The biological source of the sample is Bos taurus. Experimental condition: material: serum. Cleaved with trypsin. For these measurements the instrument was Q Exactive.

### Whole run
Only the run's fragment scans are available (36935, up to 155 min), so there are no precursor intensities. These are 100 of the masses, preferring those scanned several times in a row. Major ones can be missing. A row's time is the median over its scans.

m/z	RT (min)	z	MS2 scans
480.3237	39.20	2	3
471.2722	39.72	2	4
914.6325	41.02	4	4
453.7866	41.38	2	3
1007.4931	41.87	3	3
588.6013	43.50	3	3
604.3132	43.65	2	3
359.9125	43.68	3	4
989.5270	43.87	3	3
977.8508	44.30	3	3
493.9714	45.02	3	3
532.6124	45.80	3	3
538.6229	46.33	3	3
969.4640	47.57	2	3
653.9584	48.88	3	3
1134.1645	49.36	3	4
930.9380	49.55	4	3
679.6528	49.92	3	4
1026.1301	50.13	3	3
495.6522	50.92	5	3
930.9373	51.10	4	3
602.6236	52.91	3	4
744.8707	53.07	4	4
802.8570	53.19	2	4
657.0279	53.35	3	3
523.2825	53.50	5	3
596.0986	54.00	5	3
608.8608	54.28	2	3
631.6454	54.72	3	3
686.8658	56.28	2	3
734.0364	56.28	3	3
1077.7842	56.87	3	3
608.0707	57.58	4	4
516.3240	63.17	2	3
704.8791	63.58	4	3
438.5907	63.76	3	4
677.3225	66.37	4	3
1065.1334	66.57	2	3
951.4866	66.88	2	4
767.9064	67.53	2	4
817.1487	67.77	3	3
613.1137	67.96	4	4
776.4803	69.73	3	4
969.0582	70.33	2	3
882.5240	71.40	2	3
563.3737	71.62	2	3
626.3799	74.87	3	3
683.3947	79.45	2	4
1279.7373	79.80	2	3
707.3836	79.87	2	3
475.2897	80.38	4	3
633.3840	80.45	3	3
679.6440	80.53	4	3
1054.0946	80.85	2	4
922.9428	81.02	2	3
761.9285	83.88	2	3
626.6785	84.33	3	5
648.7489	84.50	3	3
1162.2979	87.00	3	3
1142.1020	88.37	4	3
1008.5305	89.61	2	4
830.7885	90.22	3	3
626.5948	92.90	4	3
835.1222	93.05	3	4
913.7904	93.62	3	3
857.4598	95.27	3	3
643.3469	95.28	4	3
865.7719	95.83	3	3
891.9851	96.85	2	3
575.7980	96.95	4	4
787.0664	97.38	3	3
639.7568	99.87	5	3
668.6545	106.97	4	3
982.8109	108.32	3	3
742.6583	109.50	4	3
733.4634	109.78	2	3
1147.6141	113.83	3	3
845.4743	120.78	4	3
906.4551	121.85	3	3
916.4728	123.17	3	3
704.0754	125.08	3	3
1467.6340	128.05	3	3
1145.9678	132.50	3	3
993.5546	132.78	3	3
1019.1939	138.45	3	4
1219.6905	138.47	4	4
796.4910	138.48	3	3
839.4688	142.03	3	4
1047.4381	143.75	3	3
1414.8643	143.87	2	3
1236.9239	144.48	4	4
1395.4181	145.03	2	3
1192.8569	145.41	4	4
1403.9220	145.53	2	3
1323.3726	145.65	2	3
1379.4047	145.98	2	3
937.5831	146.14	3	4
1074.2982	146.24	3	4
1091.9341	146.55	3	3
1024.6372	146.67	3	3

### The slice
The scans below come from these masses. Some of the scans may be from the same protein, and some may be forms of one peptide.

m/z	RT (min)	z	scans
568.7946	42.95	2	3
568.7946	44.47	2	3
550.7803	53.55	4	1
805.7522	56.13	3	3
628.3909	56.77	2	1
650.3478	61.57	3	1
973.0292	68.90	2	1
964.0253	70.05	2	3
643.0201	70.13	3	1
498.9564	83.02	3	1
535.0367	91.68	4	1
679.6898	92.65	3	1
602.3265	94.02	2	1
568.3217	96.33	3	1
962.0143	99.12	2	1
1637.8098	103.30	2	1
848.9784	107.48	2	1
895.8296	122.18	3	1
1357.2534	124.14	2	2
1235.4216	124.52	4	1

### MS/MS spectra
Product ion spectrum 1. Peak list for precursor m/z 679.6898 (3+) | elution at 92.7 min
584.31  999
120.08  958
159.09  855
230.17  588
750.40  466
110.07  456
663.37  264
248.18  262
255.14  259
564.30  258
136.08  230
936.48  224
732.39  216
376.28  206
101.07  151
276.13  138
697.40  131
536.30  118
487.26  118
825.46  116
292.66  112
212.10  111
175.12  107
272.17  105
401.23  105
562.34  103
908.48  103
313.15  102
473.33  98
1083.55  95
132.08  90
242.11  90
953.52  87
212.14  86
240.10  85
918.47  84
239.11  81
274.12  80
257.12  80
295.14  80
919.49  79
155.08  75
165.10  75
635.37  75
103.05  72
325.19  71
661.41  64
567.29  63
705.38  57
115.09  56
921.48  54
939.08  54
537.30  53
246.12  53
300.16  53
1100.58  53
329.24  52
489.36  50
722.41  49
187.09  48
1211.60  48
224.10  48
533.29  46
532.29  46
Possible identities:
1) (tmt)-NGYVSWYQLIPGSAPR (prob. 90%)
Marked peaks: 175.12 (y1); 272.17 (y2); 487.26 (y5); 584.31 (y6); 292.66 (y6^2+); 697.40 (y7); 401.23 (b2); 564.30 (b3); 663.37 (b4); 750.40 (b5); 936.48 (b6); 255.14 (y2-17); 567.29 (y6-17); 732.39 (b5-18); 918.47 (b6-18); 536.30 (a3); 635.37 (a4); 722.41 (a5); 908.48 (a6); 155.08 (internal-PG); 224.10 (internal-PGS-18); 242.11 (internal-PGS); 246.12 (internal-SW-28); 274.12 (internal-SW); 313.15 (internal-PGSA); 101.07 (imm(Q)); 136.08 (imm(Y)); 159.09 (imm(W)); 230.17 (tag ion)

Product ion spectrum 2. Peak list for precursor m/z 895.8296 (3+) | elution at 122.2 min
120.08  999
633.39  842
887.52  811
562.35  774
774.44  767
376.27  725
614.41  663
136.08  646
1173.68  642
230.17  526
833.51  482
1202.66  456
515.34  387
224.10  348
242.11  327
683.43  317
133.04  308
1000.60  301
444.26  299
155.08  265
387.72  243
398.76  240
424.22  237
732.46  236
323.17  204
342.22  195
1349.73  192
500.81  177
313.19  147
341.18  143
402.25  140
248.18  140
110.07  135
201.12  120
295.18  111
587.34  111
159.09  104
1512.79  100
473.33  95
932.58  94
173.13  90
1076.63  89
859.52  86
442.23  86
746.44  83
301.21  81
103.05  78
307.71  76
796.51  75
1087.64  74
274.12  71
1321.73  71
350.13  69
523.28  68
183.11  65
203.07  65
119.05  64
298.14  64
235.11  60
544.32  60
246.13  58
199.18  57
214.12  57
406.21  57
Possible identities:
1) (tmt)-ATLVC(cam)LISDFYPGSVTVAWK(tmt) (prob. 99%)
Marked peaks: 376.27 (y1); 562.35 (y2); 633.39 (y3); 732.46 (y4); 833.51 (y5); 932.58 (y6); 1076.63 (y8); 1173.68 (y9); 587.34 (y9^2+); 301.21 (b1); 402.25 (b2); 515.34 (b3); 614.41 (b4); 774.44 (b5); 887.52 (b6); 1000.60 (b7); 1087.64 (b8); 1202.66 (b9); 1349.73 (b10); 1512.79 (b11); 746.44 (a5); 859.52 (a6); 1321.73 (a10); 155.08 (internal-PG); 173.13 (internal-IS-28); 183.11 (internal-IS-18); 201.12 (internal-IS); 203.07 (internal-SD); 224.10 (internal-PGS-18); 242.11 (internal-PGS); 246.13 (internal-C(cam)L-28); 274.12 (internal-C(cam)L); 341.18 (internal-PGSV); 350.13 (internal-SDF); 442.23 (internal-PGSVT); 120.08 (imm(F)); 133.04 (imm(C(cam))); 136.08 (imm(Y)); 159.09 (imm(W)); 230.17 (tag ion)

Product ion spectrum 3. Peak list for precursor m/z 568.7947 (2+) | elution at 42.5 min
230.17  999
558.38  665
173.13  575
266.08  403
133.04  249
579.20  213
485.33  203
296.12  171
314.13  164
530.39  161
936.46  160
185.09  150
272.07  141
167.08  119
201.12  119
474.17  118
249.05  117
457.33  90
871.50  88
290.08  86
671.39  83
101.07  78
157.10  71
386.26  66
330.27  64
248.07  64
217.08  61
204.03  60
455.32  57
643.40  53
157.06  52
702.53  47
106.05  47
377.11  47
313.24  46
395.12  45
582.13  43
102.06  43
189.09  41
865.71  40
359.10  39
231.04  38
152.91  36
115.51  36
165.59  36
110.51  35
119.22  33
Possible identities:
1) TVK(tmt)PSEC(cam)S (prob. 95%)
Marked peaks: 106.05 (y1); 266.08 (y2); 395.12 (y3); 579.20 (y5); 936.46 (y6); 201.12 (b2); 558.38 (b3); 871.50 (b6); 248.07 (y2-18); 377.11 (y3-18); 173.13 (a2); 530.39 (a3); 157.10 (internal-PS-28); 167.08 (internal-PS-18); 185.09 (internal-PS); 189.09 (internal-SE-28); 217.08 (internal-SE); 272.07 (internal-EC(cam)-18); 290.08 (internal-EC(cam)); 296.12 (internal-PSE-18); 314.13 (internal-PSE); 455.32 (internal-K(tmt)P); 457.33 (internal-VK(tmt)); 474.17 (internal-PSEC(cam)); 671.39 (internal-K(tmt)PSE); 102.06 (imm(E)); 133.04 (imm(C(cam))); 230.17 (tag ion)

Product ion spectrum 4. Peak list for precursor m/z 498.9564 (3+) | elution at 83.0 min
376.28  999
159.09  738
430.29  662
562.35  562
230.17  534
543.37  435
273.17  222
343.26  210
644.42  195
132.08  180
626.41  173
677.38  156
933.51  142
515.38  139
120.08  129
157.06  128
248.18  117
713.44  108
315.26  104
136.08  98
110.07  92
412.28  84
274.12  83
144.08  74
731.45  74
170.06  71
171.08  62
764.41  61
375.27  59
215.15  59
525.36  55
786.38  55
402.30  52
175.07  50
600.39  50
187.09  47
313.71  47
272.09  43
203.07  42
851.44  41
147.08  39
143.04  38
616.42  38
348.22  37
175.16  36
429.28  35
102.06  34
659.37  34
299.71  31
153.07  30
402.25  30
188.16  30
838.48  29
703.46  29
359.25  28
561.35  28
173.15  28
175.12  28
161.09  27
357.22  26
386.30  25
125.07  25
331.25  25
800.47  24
Possible identities:
1) (tmt)-LSLTSSDWK(tmt) (prob. 99%)
Marked peaks: 376.28 (y1); 562.35 (y2); 677.38 (y3); 764.41 (y4); 851.44 (y5); 343.26 (b1); 430.29 (b2); 543.37 (b3); 644.42 (b4); 731.45 (b5); 933.51 (b7); 359.25 (y1-17); 273.17 (y2-17^2+); 659.37 (y3-18); 412.28 (b2-18); 525.36 (b3-18); 626.41 (b4-18); 713.44 (b5-18); 800.47 (b6-18); 315.26 (a1); 515.38 (a3); 616.42 (a4); 703.46 (a5); 147.08 (internal-SS-28); 157.06 (internal-SS-18); 175.07 (internal-SS); 203.07 (internal-SD); 159.09 (imm(W)); 230.17 (tag ion)

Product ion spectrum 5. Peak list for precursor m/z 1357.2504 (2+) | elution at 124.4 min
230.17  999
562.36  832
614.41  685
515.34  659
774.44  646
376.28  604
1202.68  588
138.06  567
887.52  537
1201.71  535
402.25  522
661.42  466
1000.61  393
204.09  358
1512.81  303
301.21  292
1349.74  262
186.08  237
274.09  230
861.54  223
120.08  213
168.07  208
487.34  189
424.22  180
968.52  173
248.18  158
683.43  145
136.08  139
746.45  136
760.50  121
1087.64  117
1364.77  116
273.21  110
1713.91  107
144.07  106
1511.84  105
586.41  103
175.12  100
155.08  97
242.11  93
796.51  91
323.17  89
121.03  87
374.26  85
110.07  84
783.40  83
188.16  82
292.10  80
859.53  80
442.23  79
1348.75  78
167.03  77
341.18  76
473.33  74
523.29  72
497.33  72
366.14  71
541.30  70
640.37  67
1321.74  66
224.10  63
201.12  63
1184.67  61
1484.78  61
Possible identities:
1) (tmt)-ATLVC(cam)LISDFYPGSVTVVWK(tmt) (prob. 99%)
Marked peaks: 376.28 (y1); 562.36 (y2); 661.42 (y3); 760.50 (y4); 861.54 (y5); 1201.71 (y9); 1364.77 (y10); 1511.84 (y11); 1713.91 (y13); 301.21 (b1); 402.25 (b2); 515.34 (b3); 614.41 (b4); 774.44 (b5); 887.52 (b6); 1000.61 (b7); 1087.64 (b8); 1349.74 (b10); 1512.81 (b11); 497.33 (b3-18); 273.21 (a1); 374.26 (a2); 487.34 (a3); 586.41 (a4); 746.45 (a5); 859.53 (a6); 1321.74 (a10); 1348.75 (precursor-17^2+); 155.08 (internal-PG); 201.12 (internal-IS); 224.10 (internal-PGS-18); 242.11 (internal-PGS); 341.18 (internal-PGSV); 442.23 (internal-PGSVT); 541.30 (internal-PGSVTV); 120.08 (imm(F)); 136.08 (imm(Y)); 230.17 (tag ion)

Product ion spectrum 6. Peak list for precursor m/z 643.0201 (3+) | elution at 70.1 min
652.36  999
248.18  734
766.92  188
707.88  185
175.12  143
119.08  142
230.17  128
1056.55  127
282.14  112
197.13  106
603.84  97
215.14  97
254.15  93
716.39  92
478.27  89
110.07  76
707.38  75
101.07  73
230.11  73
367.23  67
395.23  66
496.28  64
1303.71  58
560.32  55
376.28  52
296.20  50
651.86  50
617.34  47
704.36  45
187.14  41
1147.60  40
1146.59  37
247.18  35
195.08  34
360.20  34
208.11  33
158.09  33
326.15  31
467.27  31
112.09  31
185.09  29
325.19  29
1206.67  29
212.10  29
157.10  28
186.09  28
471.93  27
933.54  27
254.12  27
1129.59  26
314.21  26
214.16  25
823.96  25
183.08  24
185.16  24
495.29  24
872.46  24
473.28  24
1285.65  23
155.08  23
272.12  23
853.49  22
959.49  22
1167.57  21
Possible identities:
1) (tmt)-QAVLTQ(-nh3)PSSVSGSLGQR (prob. 25%)
2) (tmt)-Q(-nh3)AVLTQPSSVSGSLGQR (prob. 15%)
3) something else (prob. 60%)
These differ only in where the modification sits.
Marked peaks, assuming the first: 175.12 (y1); 360.20 (y3); 473.28 (y4); 560.32 (y5); 617.34 (y6); 704.36 (y7); 853.49 (b6); 158.09 (y1-17); 872.46 (y9-18); 959.49 (y10-18); 1056.55 (y11-18); 1167.57 (y12-18); 101.07 (imm(Q)); 112.09 (imm(R-17)); 230.17 (tag ion)

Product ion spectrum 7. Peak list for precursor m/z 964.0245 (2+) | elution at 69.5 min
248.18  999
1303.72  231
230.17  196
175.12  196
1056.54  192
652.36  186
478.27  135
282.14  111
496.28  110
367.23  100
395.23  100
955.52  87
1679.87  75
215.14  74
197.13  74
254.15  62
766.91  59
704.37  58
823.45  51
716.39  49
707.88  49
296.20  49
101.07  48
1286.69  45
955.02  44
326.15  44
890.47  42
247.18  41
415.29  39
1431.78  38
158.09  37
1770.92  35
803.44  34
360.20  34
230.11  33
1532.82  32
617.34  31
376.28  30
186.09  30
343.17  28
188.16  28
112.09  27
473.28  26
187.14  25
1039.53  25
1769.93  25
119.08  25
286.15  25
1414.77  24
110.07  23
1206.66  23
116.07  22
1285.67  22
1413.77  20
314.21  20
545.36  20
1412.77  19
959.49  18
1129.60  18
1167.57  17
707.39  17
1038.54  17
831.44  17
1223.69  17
Possible identities:
1) (tmt)-QAVLTQ(-nh3)PSSVSGSLGQR (prob. 30%)
2) (tmt)-Q(-nh3)AVLTQPSSVSGSLGQR (prob. 5%)
3) something else (prob. 65%)
These differ only in where the modification sits.
Marked peaks, assuming the first: 175.12 (y1); 360.20 (y3); 473.28 (y4); 617.34 (y6); 704.37 (y7); 803.44 (y8); 890.47 (y9); 1223.69 (b10); 158.09 (y1-17); 286.15 (y2-17); 959.49 (y10-18); 1056.54 (y11-18); 1167.57 (y12-18); 1206.66 (b10-17); 955.02 (precursor-18^2+); 955.52 (precursor-17^2+); 296.20 (internal-VLT-18); 314.21 (internal-VLT); 101.07 (imm(Q)); 112.09 (imm(R-17)); 230.17 (tag ion)

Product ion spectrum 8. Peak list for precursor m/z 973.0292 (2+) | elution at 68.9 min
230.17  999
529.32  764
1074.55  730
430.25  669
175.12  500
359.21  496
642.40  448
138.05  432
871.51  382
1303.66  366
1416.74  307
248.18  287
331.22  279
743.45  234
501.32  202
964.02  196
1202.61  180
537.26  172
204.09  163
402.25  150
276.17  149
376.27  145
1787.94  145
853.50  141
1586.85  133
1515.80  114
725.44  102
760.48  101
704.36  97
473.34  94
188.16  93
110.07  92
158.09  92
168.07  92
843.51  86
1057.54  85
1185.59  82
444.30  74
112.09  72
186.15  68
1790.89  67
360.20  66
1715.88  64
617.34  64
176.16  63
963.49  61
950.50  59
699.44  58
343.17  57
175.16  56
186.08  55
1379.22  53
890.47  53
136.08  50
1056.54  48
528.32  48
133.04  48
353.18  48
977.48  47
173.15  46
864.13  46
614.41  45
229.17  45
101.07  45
Possible identities:
1) (tmt)-Q(deam)AVLTQPSSVSGSLGQR (prob. 99%)
Marked peaks: 175.12 (y1); 360.20 (y3); 617.34 (y6); 704.36 (y7); 890.47 (y9); 1074.55 (y11); 1202.61 (y12); 1303.66 (y13); 1416.74 (y14); 1515.80 (y15); 1586.85 (y16); 359.21 (b1); 430.25 (b2); 529.32 (b3); 642.40 (b4); 743.45 (b5); 871.51 (b6); 158.09 (y1-17); 343.17 (y3-17); 1056.54 (y11-18); 1057.54 (y11-17); 1185.59 (y12-17); 725.44 (b5-18); 853.50 (b6-18); 331.22 (a1); 402.25 (a2); 501.32 (a3); 843.51 (a6); 964.02 (precursor-18^2+); 101.07 (imm(Q)); 112.09 (imm(R-17)); 230.17 (tag ion)

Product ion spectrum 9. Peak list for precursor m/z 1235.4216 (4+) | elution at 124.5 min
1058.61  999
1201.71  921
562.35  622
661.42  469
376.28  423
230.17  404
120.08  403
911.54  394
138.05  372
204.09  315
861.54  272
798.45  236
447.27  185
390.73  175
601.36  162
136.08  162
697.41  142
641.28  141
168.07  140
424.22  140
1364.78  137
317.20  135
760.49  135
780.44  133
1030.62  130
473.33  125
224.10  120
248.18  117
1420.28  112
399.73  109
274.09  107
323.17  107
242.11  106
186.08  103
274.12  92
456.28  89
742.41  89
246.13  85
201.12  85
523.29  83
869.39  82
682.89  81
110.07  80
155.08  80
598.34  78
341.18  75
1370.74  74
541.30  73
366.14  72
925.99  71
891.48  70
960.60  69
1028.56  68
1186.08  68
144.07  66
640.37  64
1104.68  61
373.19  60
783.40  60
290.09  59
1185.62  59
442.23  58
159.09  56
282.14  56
Compared with scan 5, the neutral mass is about 2225.17 Da heavier. The peaks in common include scan 5's y1, y2, y3, y4, y5, y9 and y10.
Possible identities:
1) (tmt)-SPPSVTLFPPSTEELN(deam)GNK(tmt)ATLVC(cam)LISDFYPGSVTVVWK(tmt) (prob. 55%)
2) (tmt)-SPPSVTLFPPSTEELNGNK(tmt)ATLVC(cam)LISDFYPGSVTVVWK(tmt) as its M+1 isotope (prob. 15%)
3) (tmt)-SPPSVTLFPPSTEELNGN(deam)K(tmt)ATLVC(cam)LISDFYPGSVTVVWK(tmt) (prob. 10%)
4) something else (prob. 20%)
Marked peaks, assuming the first: 376.28 (y1); 562.35 (y2); 661.42 (y3); 760.49 (y4); 861.54 (y5); 960.60 (y6); 1201.71 (y9); 601.36 (y9^2+); 1364.78 (y10); 682.89 (y10^2+); 317.20 (b1); 598.34 (b4); 697.41 (b5); 798.45 (b6); 911.54 (b7); 1058.61 (b8); 1370.74 (b22^2+); 1420.28 (b23^2+); 1030.62 (y7-17); 780.44 (b6-18); 155.08 (internal-PG); 201.12 (internal-VT); 224.10 (internal-PGS-18); 242.11 (internal-PGS); 246.13 (internal-C(cam)L-28); 274.12 (internal-C(cam)L); 282.14 (internal-PPS); 341.18 (internal-PGSV); 373.19 (internal-LVC(cam)); 442.23 (internal-PGSVT); 541.30 (internal-PGSVTV); 641.28 (internal-PPSTEE); 120.08 (imm(F)); 136.08 (imm(Y)); 159.09 (imm(W)); 230.17 (tag ion)

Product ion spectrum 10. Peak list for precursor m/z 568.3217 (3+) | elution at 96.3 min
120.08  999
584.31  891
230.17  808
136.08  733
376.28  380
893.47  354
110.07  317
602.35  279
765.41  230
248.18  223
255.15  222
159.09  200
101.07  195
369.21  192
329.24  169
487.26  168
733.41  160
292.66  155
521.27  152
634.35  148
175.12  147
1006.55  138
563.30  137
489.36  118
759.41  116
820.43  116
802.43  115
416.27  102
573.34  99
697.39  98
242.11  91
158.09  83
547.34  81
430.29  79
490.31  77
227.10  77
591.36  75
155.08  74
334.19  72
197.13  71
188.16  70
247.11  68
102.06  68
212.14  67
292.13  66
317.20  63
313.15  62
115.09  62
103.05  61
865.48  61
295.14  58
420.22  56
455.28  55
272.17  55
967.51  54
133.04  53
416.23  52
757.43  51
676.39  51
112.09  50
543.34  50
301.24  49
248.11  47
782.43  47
Against scan 1, the neutral mass is about 334.10 Da lighter. Shared peaks include that scan's y1, y2, y5, y6, y6^2+ and y7.
Possible identities:
1) (tmt)-VSWYQLIPGSAPR (prob. 99%)
Marked peaks: 175.12 (y1); 272.17 (y2); 487.26 (y5); 584.31 (y6); 292.66 (y6^2+); 697.39 (y7); 329.24 (b1); 416.27 (b2); 602.35 (b3); 765.41 (b4); 893.47 (b5); 1006.55 (b6); 158.09 (y1-17); 255.15 (y2-17); 301.24 (a1); 865.48 (a5); 242.11 (internal-PGS); 313.15 (internal-PGSA); 101.07 (imm(Q)); 112.09 (imm(R-17)); 136.08 (imm(Y)); 159.09 (imm(W)); 230.17 (tag ion)

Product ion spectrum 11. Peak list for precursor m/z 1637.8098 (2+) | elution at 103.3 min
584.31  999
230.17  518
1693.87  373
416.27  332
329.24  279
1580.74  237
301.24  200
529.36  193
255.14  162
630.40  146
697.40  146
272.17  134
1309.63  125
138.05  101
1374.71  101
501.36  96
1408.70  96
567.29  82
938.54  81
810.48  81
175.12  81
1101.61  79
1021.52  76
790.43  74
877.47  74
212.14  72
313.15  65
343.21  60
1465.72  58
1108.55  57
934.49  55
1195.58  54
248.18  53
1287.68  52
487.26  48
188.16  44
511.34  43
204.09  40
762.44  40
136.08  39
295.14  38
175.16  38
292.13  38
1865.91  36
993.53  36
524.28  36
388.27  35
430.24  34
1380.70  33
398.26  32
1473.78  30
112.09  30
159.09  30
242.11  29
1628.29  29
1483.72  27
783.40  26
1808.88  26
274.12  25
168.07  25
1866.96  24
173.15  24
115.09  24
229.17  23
Possible identities:
1) (tmt)-VSITC(cam)SGSSSNVGN(deam)GYVSWYQLIPGSAPR as its M+1 isotope (prob. 90%)
Marked peaks: 175.12 (y1); 272.17 (y2); 343.21 (y3); 430.24 (y4); 487.26 (y5); 584.31 (y6); 697.40 (y7); 810.48 (y8); 938.54 (y9); 1101.61 (y10); 1287.68 (y11); 1374.71 (y12); 1473.78 (y13); 1693.87 (y15); 1808.88 (y16); 1865.91 (y17); 329.24 (b1); 416.27 (b2); 529.36 (b3); 630.40 (b4); 790.43 (b5); 877.47 (b6); 934.49 (b7); 1021.52 (b8); 1108.55 (b9); 1195.58 (b10); 1309.63 (b11); 1408.70 (b12); 1465.72 (b13); 1580.74 (b14); 255.14 (y2-17); 567.29 (y6-17); 398.26 (b2-18); 511.34 (b3-18); 301.24 (a1); 388.27 (a2); 501.36 (a3); 762.44 (a5); 993.53 (a8); 1380.70 (a12); 242.11 (internal-PGS); 274.12 (internal-SW); 292.13 (internal-YQ); 313.15 (internal-PGSA); 112.09 (imm(R-17)); 136.08 (imm(Y)); 159.09 (imm(W)); 230.17 (tag ion)

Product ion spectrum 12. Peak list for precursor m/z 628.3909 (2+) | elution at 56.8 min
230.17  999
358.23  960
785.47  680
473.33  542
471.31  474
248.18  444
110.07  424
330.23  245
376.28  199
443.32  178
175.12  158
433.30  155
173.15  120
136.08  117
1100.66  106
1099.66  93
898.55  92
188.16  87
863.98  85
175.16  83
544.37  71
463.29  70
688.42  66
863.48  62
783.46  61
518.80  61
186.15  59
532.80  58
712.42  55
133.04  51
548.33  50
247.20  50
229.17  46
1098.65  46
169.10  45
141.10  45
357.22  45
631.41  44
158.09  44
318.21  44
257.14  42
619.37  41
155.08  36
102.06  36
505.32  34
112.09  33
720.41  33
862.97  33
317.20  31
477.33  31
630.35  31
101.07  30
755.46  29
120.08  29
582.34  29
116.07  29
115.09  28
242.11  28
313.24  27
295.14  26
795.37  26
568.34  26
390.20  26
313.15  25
Possible identities:
1) (tmt)-QIPGSAPK(tmt) (prob. 95%)
Marked peaks: 376.28 (y1); 473.33 (y2); 544.37 (y3); 631.41 (y4); 688.42 (y5); 785.47 (y6); 898.55 (y7); 358.23 (b1); 471.31 (b2); 712.42 (b5); 783.46 (b6); 863.48 (b7-17); 330.23 (a1); 443.32 (a2); 755.46 (a6); 141.10 (internal-AP-28); 155.08 (internal-PG); 169.10 (internal-AP); 242.11 (internal-PGS); 313.15 (internal-PGSA); 101.07 (imm(Q)); 230.17 (tag ion)

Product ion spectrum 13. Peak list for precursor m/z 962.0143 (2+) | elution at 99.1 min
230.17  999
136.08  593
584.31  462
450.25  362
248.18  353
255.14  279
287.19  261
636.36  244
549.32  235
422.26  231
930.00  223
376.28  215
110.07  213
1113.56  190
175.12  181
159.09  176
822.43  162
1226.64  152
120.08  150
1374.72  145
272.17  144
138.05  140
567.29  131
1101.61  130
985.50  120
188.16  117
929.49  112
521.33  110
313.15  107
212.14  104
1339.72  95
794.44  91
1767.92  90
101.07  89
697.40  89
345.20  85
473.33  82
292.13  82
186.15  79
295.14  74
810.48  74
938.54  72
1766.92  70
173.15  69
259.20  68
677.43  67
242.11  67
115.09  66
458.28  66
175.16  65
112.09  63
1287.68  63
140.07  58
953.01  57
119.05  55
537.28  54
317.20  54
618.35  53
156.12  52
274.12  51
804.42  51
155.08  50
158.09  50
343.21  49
Against scan 1, this peptide measures about 114.03 Da lighter. The peaks in common include scan 1's y1, y2, y6 and y7. Moved by the same mass: scan 1's b3 to 450.25 (b2 here), b4 to 549.32 (b3 here), b5 to 636.36 (b4 here), b6 to 822.43 (b5 here).
Possible identities:
1) (tmt)-GYVSWYQLIPGSAPR (prob. 99%)
Marked peaks: 175.12 (y1); 272.17 (y2); 343.21 (y3); 584.31 (y6); 697.40 (y7); 810.48 (y8); 938.54 (y9); 1101.61 (y10); 1287.68 (y11); 1374.72 (y12); 287.19 (b1); 450.25 (b2); 549.32 (b3); 636.36 (b4); 822.43 (b5); 985.50 (b6); 1113.56 (b7); 1226.64 (b8); 1339.72 (b9); 158.09 (y1-17); 255.14 (y2-17); 567.29 (y6-17); 618.35 (b4-18); 804.42 (b5-18); 259.20 (a1); 422.26 (a2); 521.33 (a3); 794.44 (a5); 953.01 (precursor-18^2+); 155.08 (internal-PG); 242.11 (internal-PGS); 274.12 (internal-SW); 292.13 (internal-YQ); 313.15 (internal-PGSA); 101.07 (imm(Q)); 112.09 (imm(R-17)); 136.08 (imm(Y)); 159.09 (imm(W)); 230.17 (tag ion)

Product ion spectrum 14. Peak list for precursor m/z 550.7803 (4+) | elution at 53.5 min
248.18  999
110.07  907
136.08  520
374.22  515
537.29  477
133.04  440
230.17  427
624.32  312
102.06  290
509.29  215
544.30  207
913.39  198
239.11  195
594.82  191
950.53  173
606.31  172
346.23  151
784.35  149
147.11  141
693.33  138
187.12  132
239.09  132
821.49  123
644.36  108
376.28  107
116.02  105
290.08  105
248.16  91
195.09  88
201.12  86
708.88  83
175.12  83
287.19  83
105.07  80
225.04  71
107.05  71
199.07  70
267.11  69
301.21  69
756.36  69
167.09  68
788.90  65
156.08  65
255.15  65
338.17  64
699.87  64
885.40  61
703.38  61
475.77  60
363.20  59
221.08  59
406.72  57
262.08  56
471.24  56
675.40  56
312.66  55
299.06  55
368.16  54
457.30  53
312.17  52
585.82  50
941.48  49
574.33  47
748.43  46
Possible identities:
1) (tmt)-GSYSC(cam)EVTHEGSTVTK(tmt) (prob. 99%)
Marked peaks: 376.28 (y1); 821.49 (y6); 950.53 (y7); 475.77 (y7^2+); 544.30 (y8^2+); 363.20 (y8^3+); 594.82 (y9^2+); 644.36 (y10^2+); 708.88 (y11^2+); 788.90 (y12^2+); 287.19 (b1); 374.22 (b2); 537.29 (b3); 624.32 (b4); 784.35 (b5); 913.39 (b6); 585.82 (y9-18^2+); 699.87 (y11-18^2+); 606.31 (b4-18); 346.23 (a2); 509.29 (a3); 756.36 (a5); 885.40 (a6); 201.12 (internal-VT); 239.11 (internal-TH); 262.08 (internal-C(cam)E-28); 267.11 (internal-HE); 290.08 (internal-C(cam)E); 368.16 (internal-THE); 102.06 (imm(E)); 110.07 (imm(H)); 133.04 (imm(C(cam))); 136.08 (imm(Y)); 230.17 (tag ion)

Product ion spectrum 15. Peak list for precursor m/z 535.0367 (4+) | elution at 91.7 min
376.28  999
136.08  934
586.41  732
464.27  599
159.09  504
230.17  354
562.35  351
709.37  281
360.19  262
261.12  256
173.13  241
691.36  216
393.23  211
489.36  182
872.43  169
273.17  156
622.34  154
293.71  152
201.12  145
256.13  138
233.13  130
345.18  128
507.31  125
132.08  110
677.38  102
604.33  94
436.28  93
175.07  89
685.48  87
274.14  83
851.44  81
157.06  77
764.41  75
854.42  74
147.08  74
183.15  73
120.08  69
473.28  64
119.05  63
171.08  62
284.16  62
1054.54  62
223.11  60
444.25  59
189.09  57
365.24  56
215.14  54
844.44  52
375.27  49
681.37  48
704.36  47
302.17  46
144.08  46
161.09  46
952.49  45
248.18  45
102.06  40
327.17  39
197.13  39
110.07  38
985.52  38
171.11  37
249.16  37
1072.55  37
Relative to scan 4, this peptide measures about 642.27 Da heavier. Recurring here: scan 4's y1, y2, y3, y4 and y5. Shifted by that mass: scan 4's b1 to 985.52 (b7 here), b2 to 1072.55 (b8 here).
Possible identities:
1) (tmt)-YAASSYLSLTSSDWK(tmt) (prob. 99%)
Marked peaks: 376.28 (y1); 562.35 (y2); 677.38 (y3); 764.41 (y4); 851.44 (y5); 952.49 (y6); 393.23 (b1); 464.27 (b2); 622.34 (b4); 709.37 (b5); 872.43 (b6); 985.52 (b7); 1072.55 (b8); 273.17 (y2-17^2+); 604.33 (b4-18); 691.36 (b5-18); 854.42 (b6-18); 1054.54 (b8-18); 365.24 (a1); 436.28 (a2); 507.31 (a3); 681.37 (a5); 844.44 (a6); 147.08 (internal-SS-28); 157.06 (internal-SS-18); 161.09 (internal-TS-28); 171.08 (internal-TS-18); 173.13 (internal-LS-28); 175.07 (internal-SS); 189.09 (internal-TS); 197.13 (internal-LT-18); 201.12 (internal-LS); 215.14 (internal-LT); 284.16 (internal-SLT-18); 302.17 (internal-SLT); 136.08 (imm(Y)); 159.09 (imm(W)); 230.17 (tag ion)

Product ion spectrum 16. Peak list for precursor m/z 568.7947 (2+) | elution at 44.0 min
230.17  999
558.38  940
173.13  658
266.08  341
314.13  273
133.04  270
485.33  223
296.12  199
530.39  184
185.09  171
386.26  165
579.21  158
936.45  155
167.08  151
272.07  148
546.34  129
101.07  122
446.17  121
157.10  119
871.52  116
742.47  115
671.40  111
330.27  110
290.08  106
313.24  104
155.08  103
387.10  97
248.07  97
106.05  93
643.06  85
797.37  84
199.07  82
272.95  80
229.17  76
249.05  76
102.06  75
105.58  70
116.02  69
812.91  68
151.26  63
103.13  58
The same precursor as scan 3, but 2 min later. The peaks in common include that scan's b3, b6, y1, y2, y5 and y6.
Possible identities:
1) TVK(tmt)PSEC(cam)S (prob. 95%)
Marked peaks: 106.05 (y1); 266.08 (y2); 579.21 (y5); 936.45 (y6); 558.38 (b3); 742.47 (b5); 871.52 (b6); 248.07 (y2-18); 173.13 (a2); 530.39 (a3); 296.12 (internal-PSE-18); 314.13 (internal-PSE); 102.06 (imm(E)); 133.04 (imm(C(cam))); 230.17 (tag ion)

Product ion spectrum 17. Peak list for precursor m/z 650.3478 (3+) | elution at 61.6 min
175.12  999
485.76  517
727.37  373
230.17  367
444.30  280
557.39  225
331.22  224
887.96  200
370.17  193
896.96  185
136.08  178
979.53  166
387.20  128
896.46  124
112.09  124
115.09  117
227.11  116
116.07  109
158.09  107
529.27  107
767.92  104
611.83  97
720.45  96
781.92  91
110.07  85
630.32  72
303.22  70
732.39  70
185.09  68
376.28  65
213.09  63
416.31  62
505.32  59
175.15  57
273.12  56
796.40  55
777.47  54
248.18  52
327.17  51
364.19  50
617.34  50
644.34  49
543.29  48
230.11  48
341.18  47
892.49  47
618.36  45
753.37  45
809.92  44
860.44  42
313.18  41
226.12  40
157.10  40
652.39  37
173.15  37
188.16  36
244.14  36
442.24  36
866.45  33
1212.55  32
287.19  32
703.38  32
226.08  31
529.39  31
Possible identities:
1) (tmt)-TIIYGDSSRPSGVPDR (prob. 99%)
Marked peaks: 175.12 (y1); 387.20 (y3); 543.29 (y5); 630.32 (y6); 727.37 (y7); 364.19 (y7^2+); 442.24 (y8^2+); 485.76 (y9^2+); 529.27 (y10^2+); 753.37 (y14^2+); 809.92 (y15^2+); 331.22 (b1); 444.30 (b2); 557.39 (b3); 720.45 (b4); 777.47 (b5); 892.49 (b6); 979.53 (b7); 611.83 (b9^2+); 732.39 (b12^2+); 781.92 (b13^2+); 887.96 (b15^2+); 158.09 (y1-17); 273.12 (y2-17); 370.17 (y3-17); 866.45 (y8-17); 1212.55 (y12-17); 303.22 (a1); 416.31 (a2); 529.39 (a3); 644.34 (precursor-18^3+); 157.10 (internal-GV); 185.09 (internal-PS); 213.09 (internal-PD); 244.14 (internal-SR); 341.18 (internal-PSGV); 112.09 (imm(R-17)); 136.08 (imm(Y)); 230.17 (tag ion)

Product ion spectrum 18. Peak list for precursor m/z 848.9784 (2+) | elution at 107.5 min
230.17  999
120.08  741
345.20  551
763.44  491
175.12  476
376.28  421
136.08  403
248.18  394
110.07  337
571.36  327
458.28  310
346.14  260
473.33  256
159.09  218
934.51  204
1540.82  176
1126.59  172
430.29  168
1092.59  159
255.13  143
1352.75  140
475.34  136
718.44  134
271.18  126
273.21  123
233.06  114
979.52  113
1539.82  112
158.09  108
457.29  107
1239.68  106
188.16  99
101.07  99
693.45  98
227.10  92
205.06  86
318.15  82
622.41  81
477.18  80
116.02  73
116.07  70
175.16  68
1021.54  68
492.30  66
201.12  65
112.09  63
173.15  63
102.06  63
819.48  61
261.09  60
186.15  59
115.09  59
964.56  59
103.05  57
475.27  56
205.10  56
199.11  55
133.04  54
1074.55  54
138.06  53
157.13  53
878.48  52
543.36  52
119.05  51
Possible identities:
1) (tmt)-DLLFTDSAIGFLR (prob. 99%)
Marked peaks: 175.12 (y1); 492.30 (y4); 763.44 (y7); 878.48 (y8); 979.52 (y9); 1126.59 (y10); 1239.68 (y11); 1352.75 (y12); 345.20 (b1); 458.28 (b2); 571.36 (b3); 718.44 (b4); 819.48 (b5); 934.51 (b6); 1021.54 (b7); 1092.59 (b8); 158.09 (y1-17); 271.18 (y2-17); 475.27 (y4-17); 1074.55 (b8-18); 430.29 (a2); 543.36 (a3); 205.10 (internal-GF); 112.09 (imm(R-17)); 120.08 (imm(F)); 230.17 (tag ion)

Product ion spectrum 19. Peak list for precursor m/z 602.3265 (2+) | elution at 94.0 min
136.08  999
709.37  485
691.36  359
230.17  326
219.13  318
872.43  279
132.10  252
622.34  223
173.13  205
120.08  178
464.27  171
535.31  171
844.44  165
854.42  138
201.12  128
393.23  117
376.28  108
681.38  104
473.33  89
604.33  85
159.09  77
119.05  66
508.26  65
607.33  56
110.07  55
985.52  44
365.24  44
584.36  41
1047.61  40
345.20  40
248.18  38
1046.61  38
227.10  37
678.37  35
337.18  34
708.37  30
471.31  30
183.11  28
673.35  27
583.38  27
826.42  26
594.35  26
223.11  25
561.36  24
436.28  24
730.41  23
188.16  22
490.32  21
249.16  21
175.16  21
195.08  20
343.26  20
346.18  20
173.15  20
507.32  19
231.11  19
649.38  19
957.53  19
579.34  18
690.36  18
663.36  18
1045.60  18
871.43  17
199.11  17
Compared with scan 15, the neutral mass is about 933.48 Da lighter. Shared peaks include that scan's b1, b2, b4, b5, b6 and b7.
Possible identities:
1) (tmt)-YAASSYLSL (prob. 99%)
Marked peaks: 132.10 (y1); 219.13 (y2); 393.23 (b1); 464.27 (b2); 535.31 (b3); 622.34 (b4); 709.37 (b5); 872.43 (b6); 985.52 (b7); 201.12 (y2-18); 604.33 (b4-18); 691.36 (b5-18); 854.42 (b6-18); 365.24 (a1); 436.28 (a2); 507.32 (a3); 594.35 (a4); 681.38 (a5); 844.44 (a6); 957.53 (a7); 136.08 (imm(Y)); 230.17 (tag ion)

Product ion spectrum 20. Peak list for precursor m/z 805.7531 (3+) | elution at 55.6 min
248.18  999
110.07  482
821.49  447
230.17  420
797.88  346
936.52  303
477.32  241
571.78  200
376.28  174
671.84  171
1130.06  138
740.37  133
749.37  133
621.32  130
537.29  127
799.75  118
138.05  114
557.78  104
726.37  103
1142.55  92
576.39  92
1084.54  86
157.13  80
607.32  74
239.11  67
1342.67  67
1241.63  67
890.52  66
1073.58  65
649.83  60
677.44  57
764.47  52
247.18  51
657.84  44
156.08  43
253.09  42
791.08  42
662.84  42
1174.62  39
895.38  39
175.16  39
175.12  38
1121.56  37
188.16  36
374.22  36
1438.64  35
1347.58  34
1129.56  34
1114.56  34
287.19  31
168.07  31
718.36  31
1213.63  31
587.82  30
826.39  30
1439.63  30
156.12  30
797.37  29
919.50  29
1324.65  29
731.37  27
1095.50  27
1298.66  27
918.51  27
Possible identities:
1) SK(tmt)GSYSC(cam)EVTHEGSTVTK(tmt) (prob. 80%)
2) something else (prob. 20%)
Marked peaks: 376.28 (y1); 477.32 (y2); 576.39 (y3); 677.44 (y4); 764.47 (y5); 821.49 (y6); 826.39 (b13^2+); 374.22 (y5-17^2+); 799.75 (precursor-18^3+); 110.07 (imm(H)); 230.17 (tag ion)

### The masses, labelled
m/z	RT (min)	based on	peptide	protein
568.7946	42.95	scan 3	TVK(tmt)PSEC(cam)S	IGL@
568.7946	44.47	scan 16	TVK(tmt)PSEC(cam)S	IGL@
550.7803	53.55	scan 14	(tmt)-GSYSC(cam)EVTHEGSTVTK(tmt)	IGL@
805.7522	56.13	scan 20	SK(tmt)GSYSC(cam)EVTHEGSTVTK(tmt) (uncertain)	IGL@, if the peptide is right
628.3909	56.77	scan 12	(tmt)-QIPGSAPK(tmt)	a variant or close relative of IGL@
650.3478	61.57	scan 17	(tmt)-TIIYGDSSRPSGVPDR	a variant or close relative of IGL@
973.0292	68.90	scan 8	(tmt)-Q(deam)AVLTQPSSVSGSLGQR	IGL@
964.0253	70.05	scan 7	(tmt)-QAVLTQ(-nh3)PSSVSGSLGQR (only a guess)	IGL@, if the peptide is right
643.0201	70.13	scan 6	(tmt)-QAVLTQ(-nh3)PSSVSGSLGQR (only a guess)	IGL@, if the peptide is right
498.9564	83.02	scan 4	(tmt)-LSLTSSDWK(tmt)	IGL@
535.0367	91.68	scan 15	(tmt)-YAASSYLSLTSSDWK(tmt)	IGL@
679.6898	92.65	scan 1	(tmt)-NGYVSWYQLIPGSAPR	IGL@
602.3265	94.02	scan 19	(tmt)-YAASSYLSL	IGL@
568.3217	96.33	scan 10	(tmt)-VSWYQLIPGSAPR	IGL@
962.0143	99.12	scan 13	(tmt)-GYVSWYQLIPGSAPR	IGL@
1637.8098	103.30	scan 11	(tmt)-VSITC(cam)SGSSSNVGN(deam)GYVSWYQLIPGSAPR as its M+1 isotope	IGL@
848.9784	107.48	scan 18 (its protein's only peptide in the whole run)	(tmt)-DLLFTDSAIGFLR	a variant or close relative of INHCA (rests on one peptide)
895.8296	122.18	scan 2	(tmt)-ATLVC(cam)LISDFYPGSVTVAWK(tmt)	a variant or close relative of IGL@
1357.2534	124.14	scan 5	(tmt)-ATLVC(cam)LISDFYPGSVTVVWK(tmt)	IGL@
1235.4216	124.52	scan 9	(tmt)-SPPSVTLFPPSTEELN(deam)GNK(tmt)ATLVC(cam)LISDFYPGSVTVVWK(tmt) (uncertain)	IGL@, if the peptide is right

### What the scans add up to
- Scans 1, 2, 3, 4, 5, 8, 10, 11, 12, 13, 14, 15, 16, 17 and 19: 14 peptides of IGL@ protein (IGL@, Q3T101) or of its close relatives. Scans 6, 7, 9 and 20 may belong here too.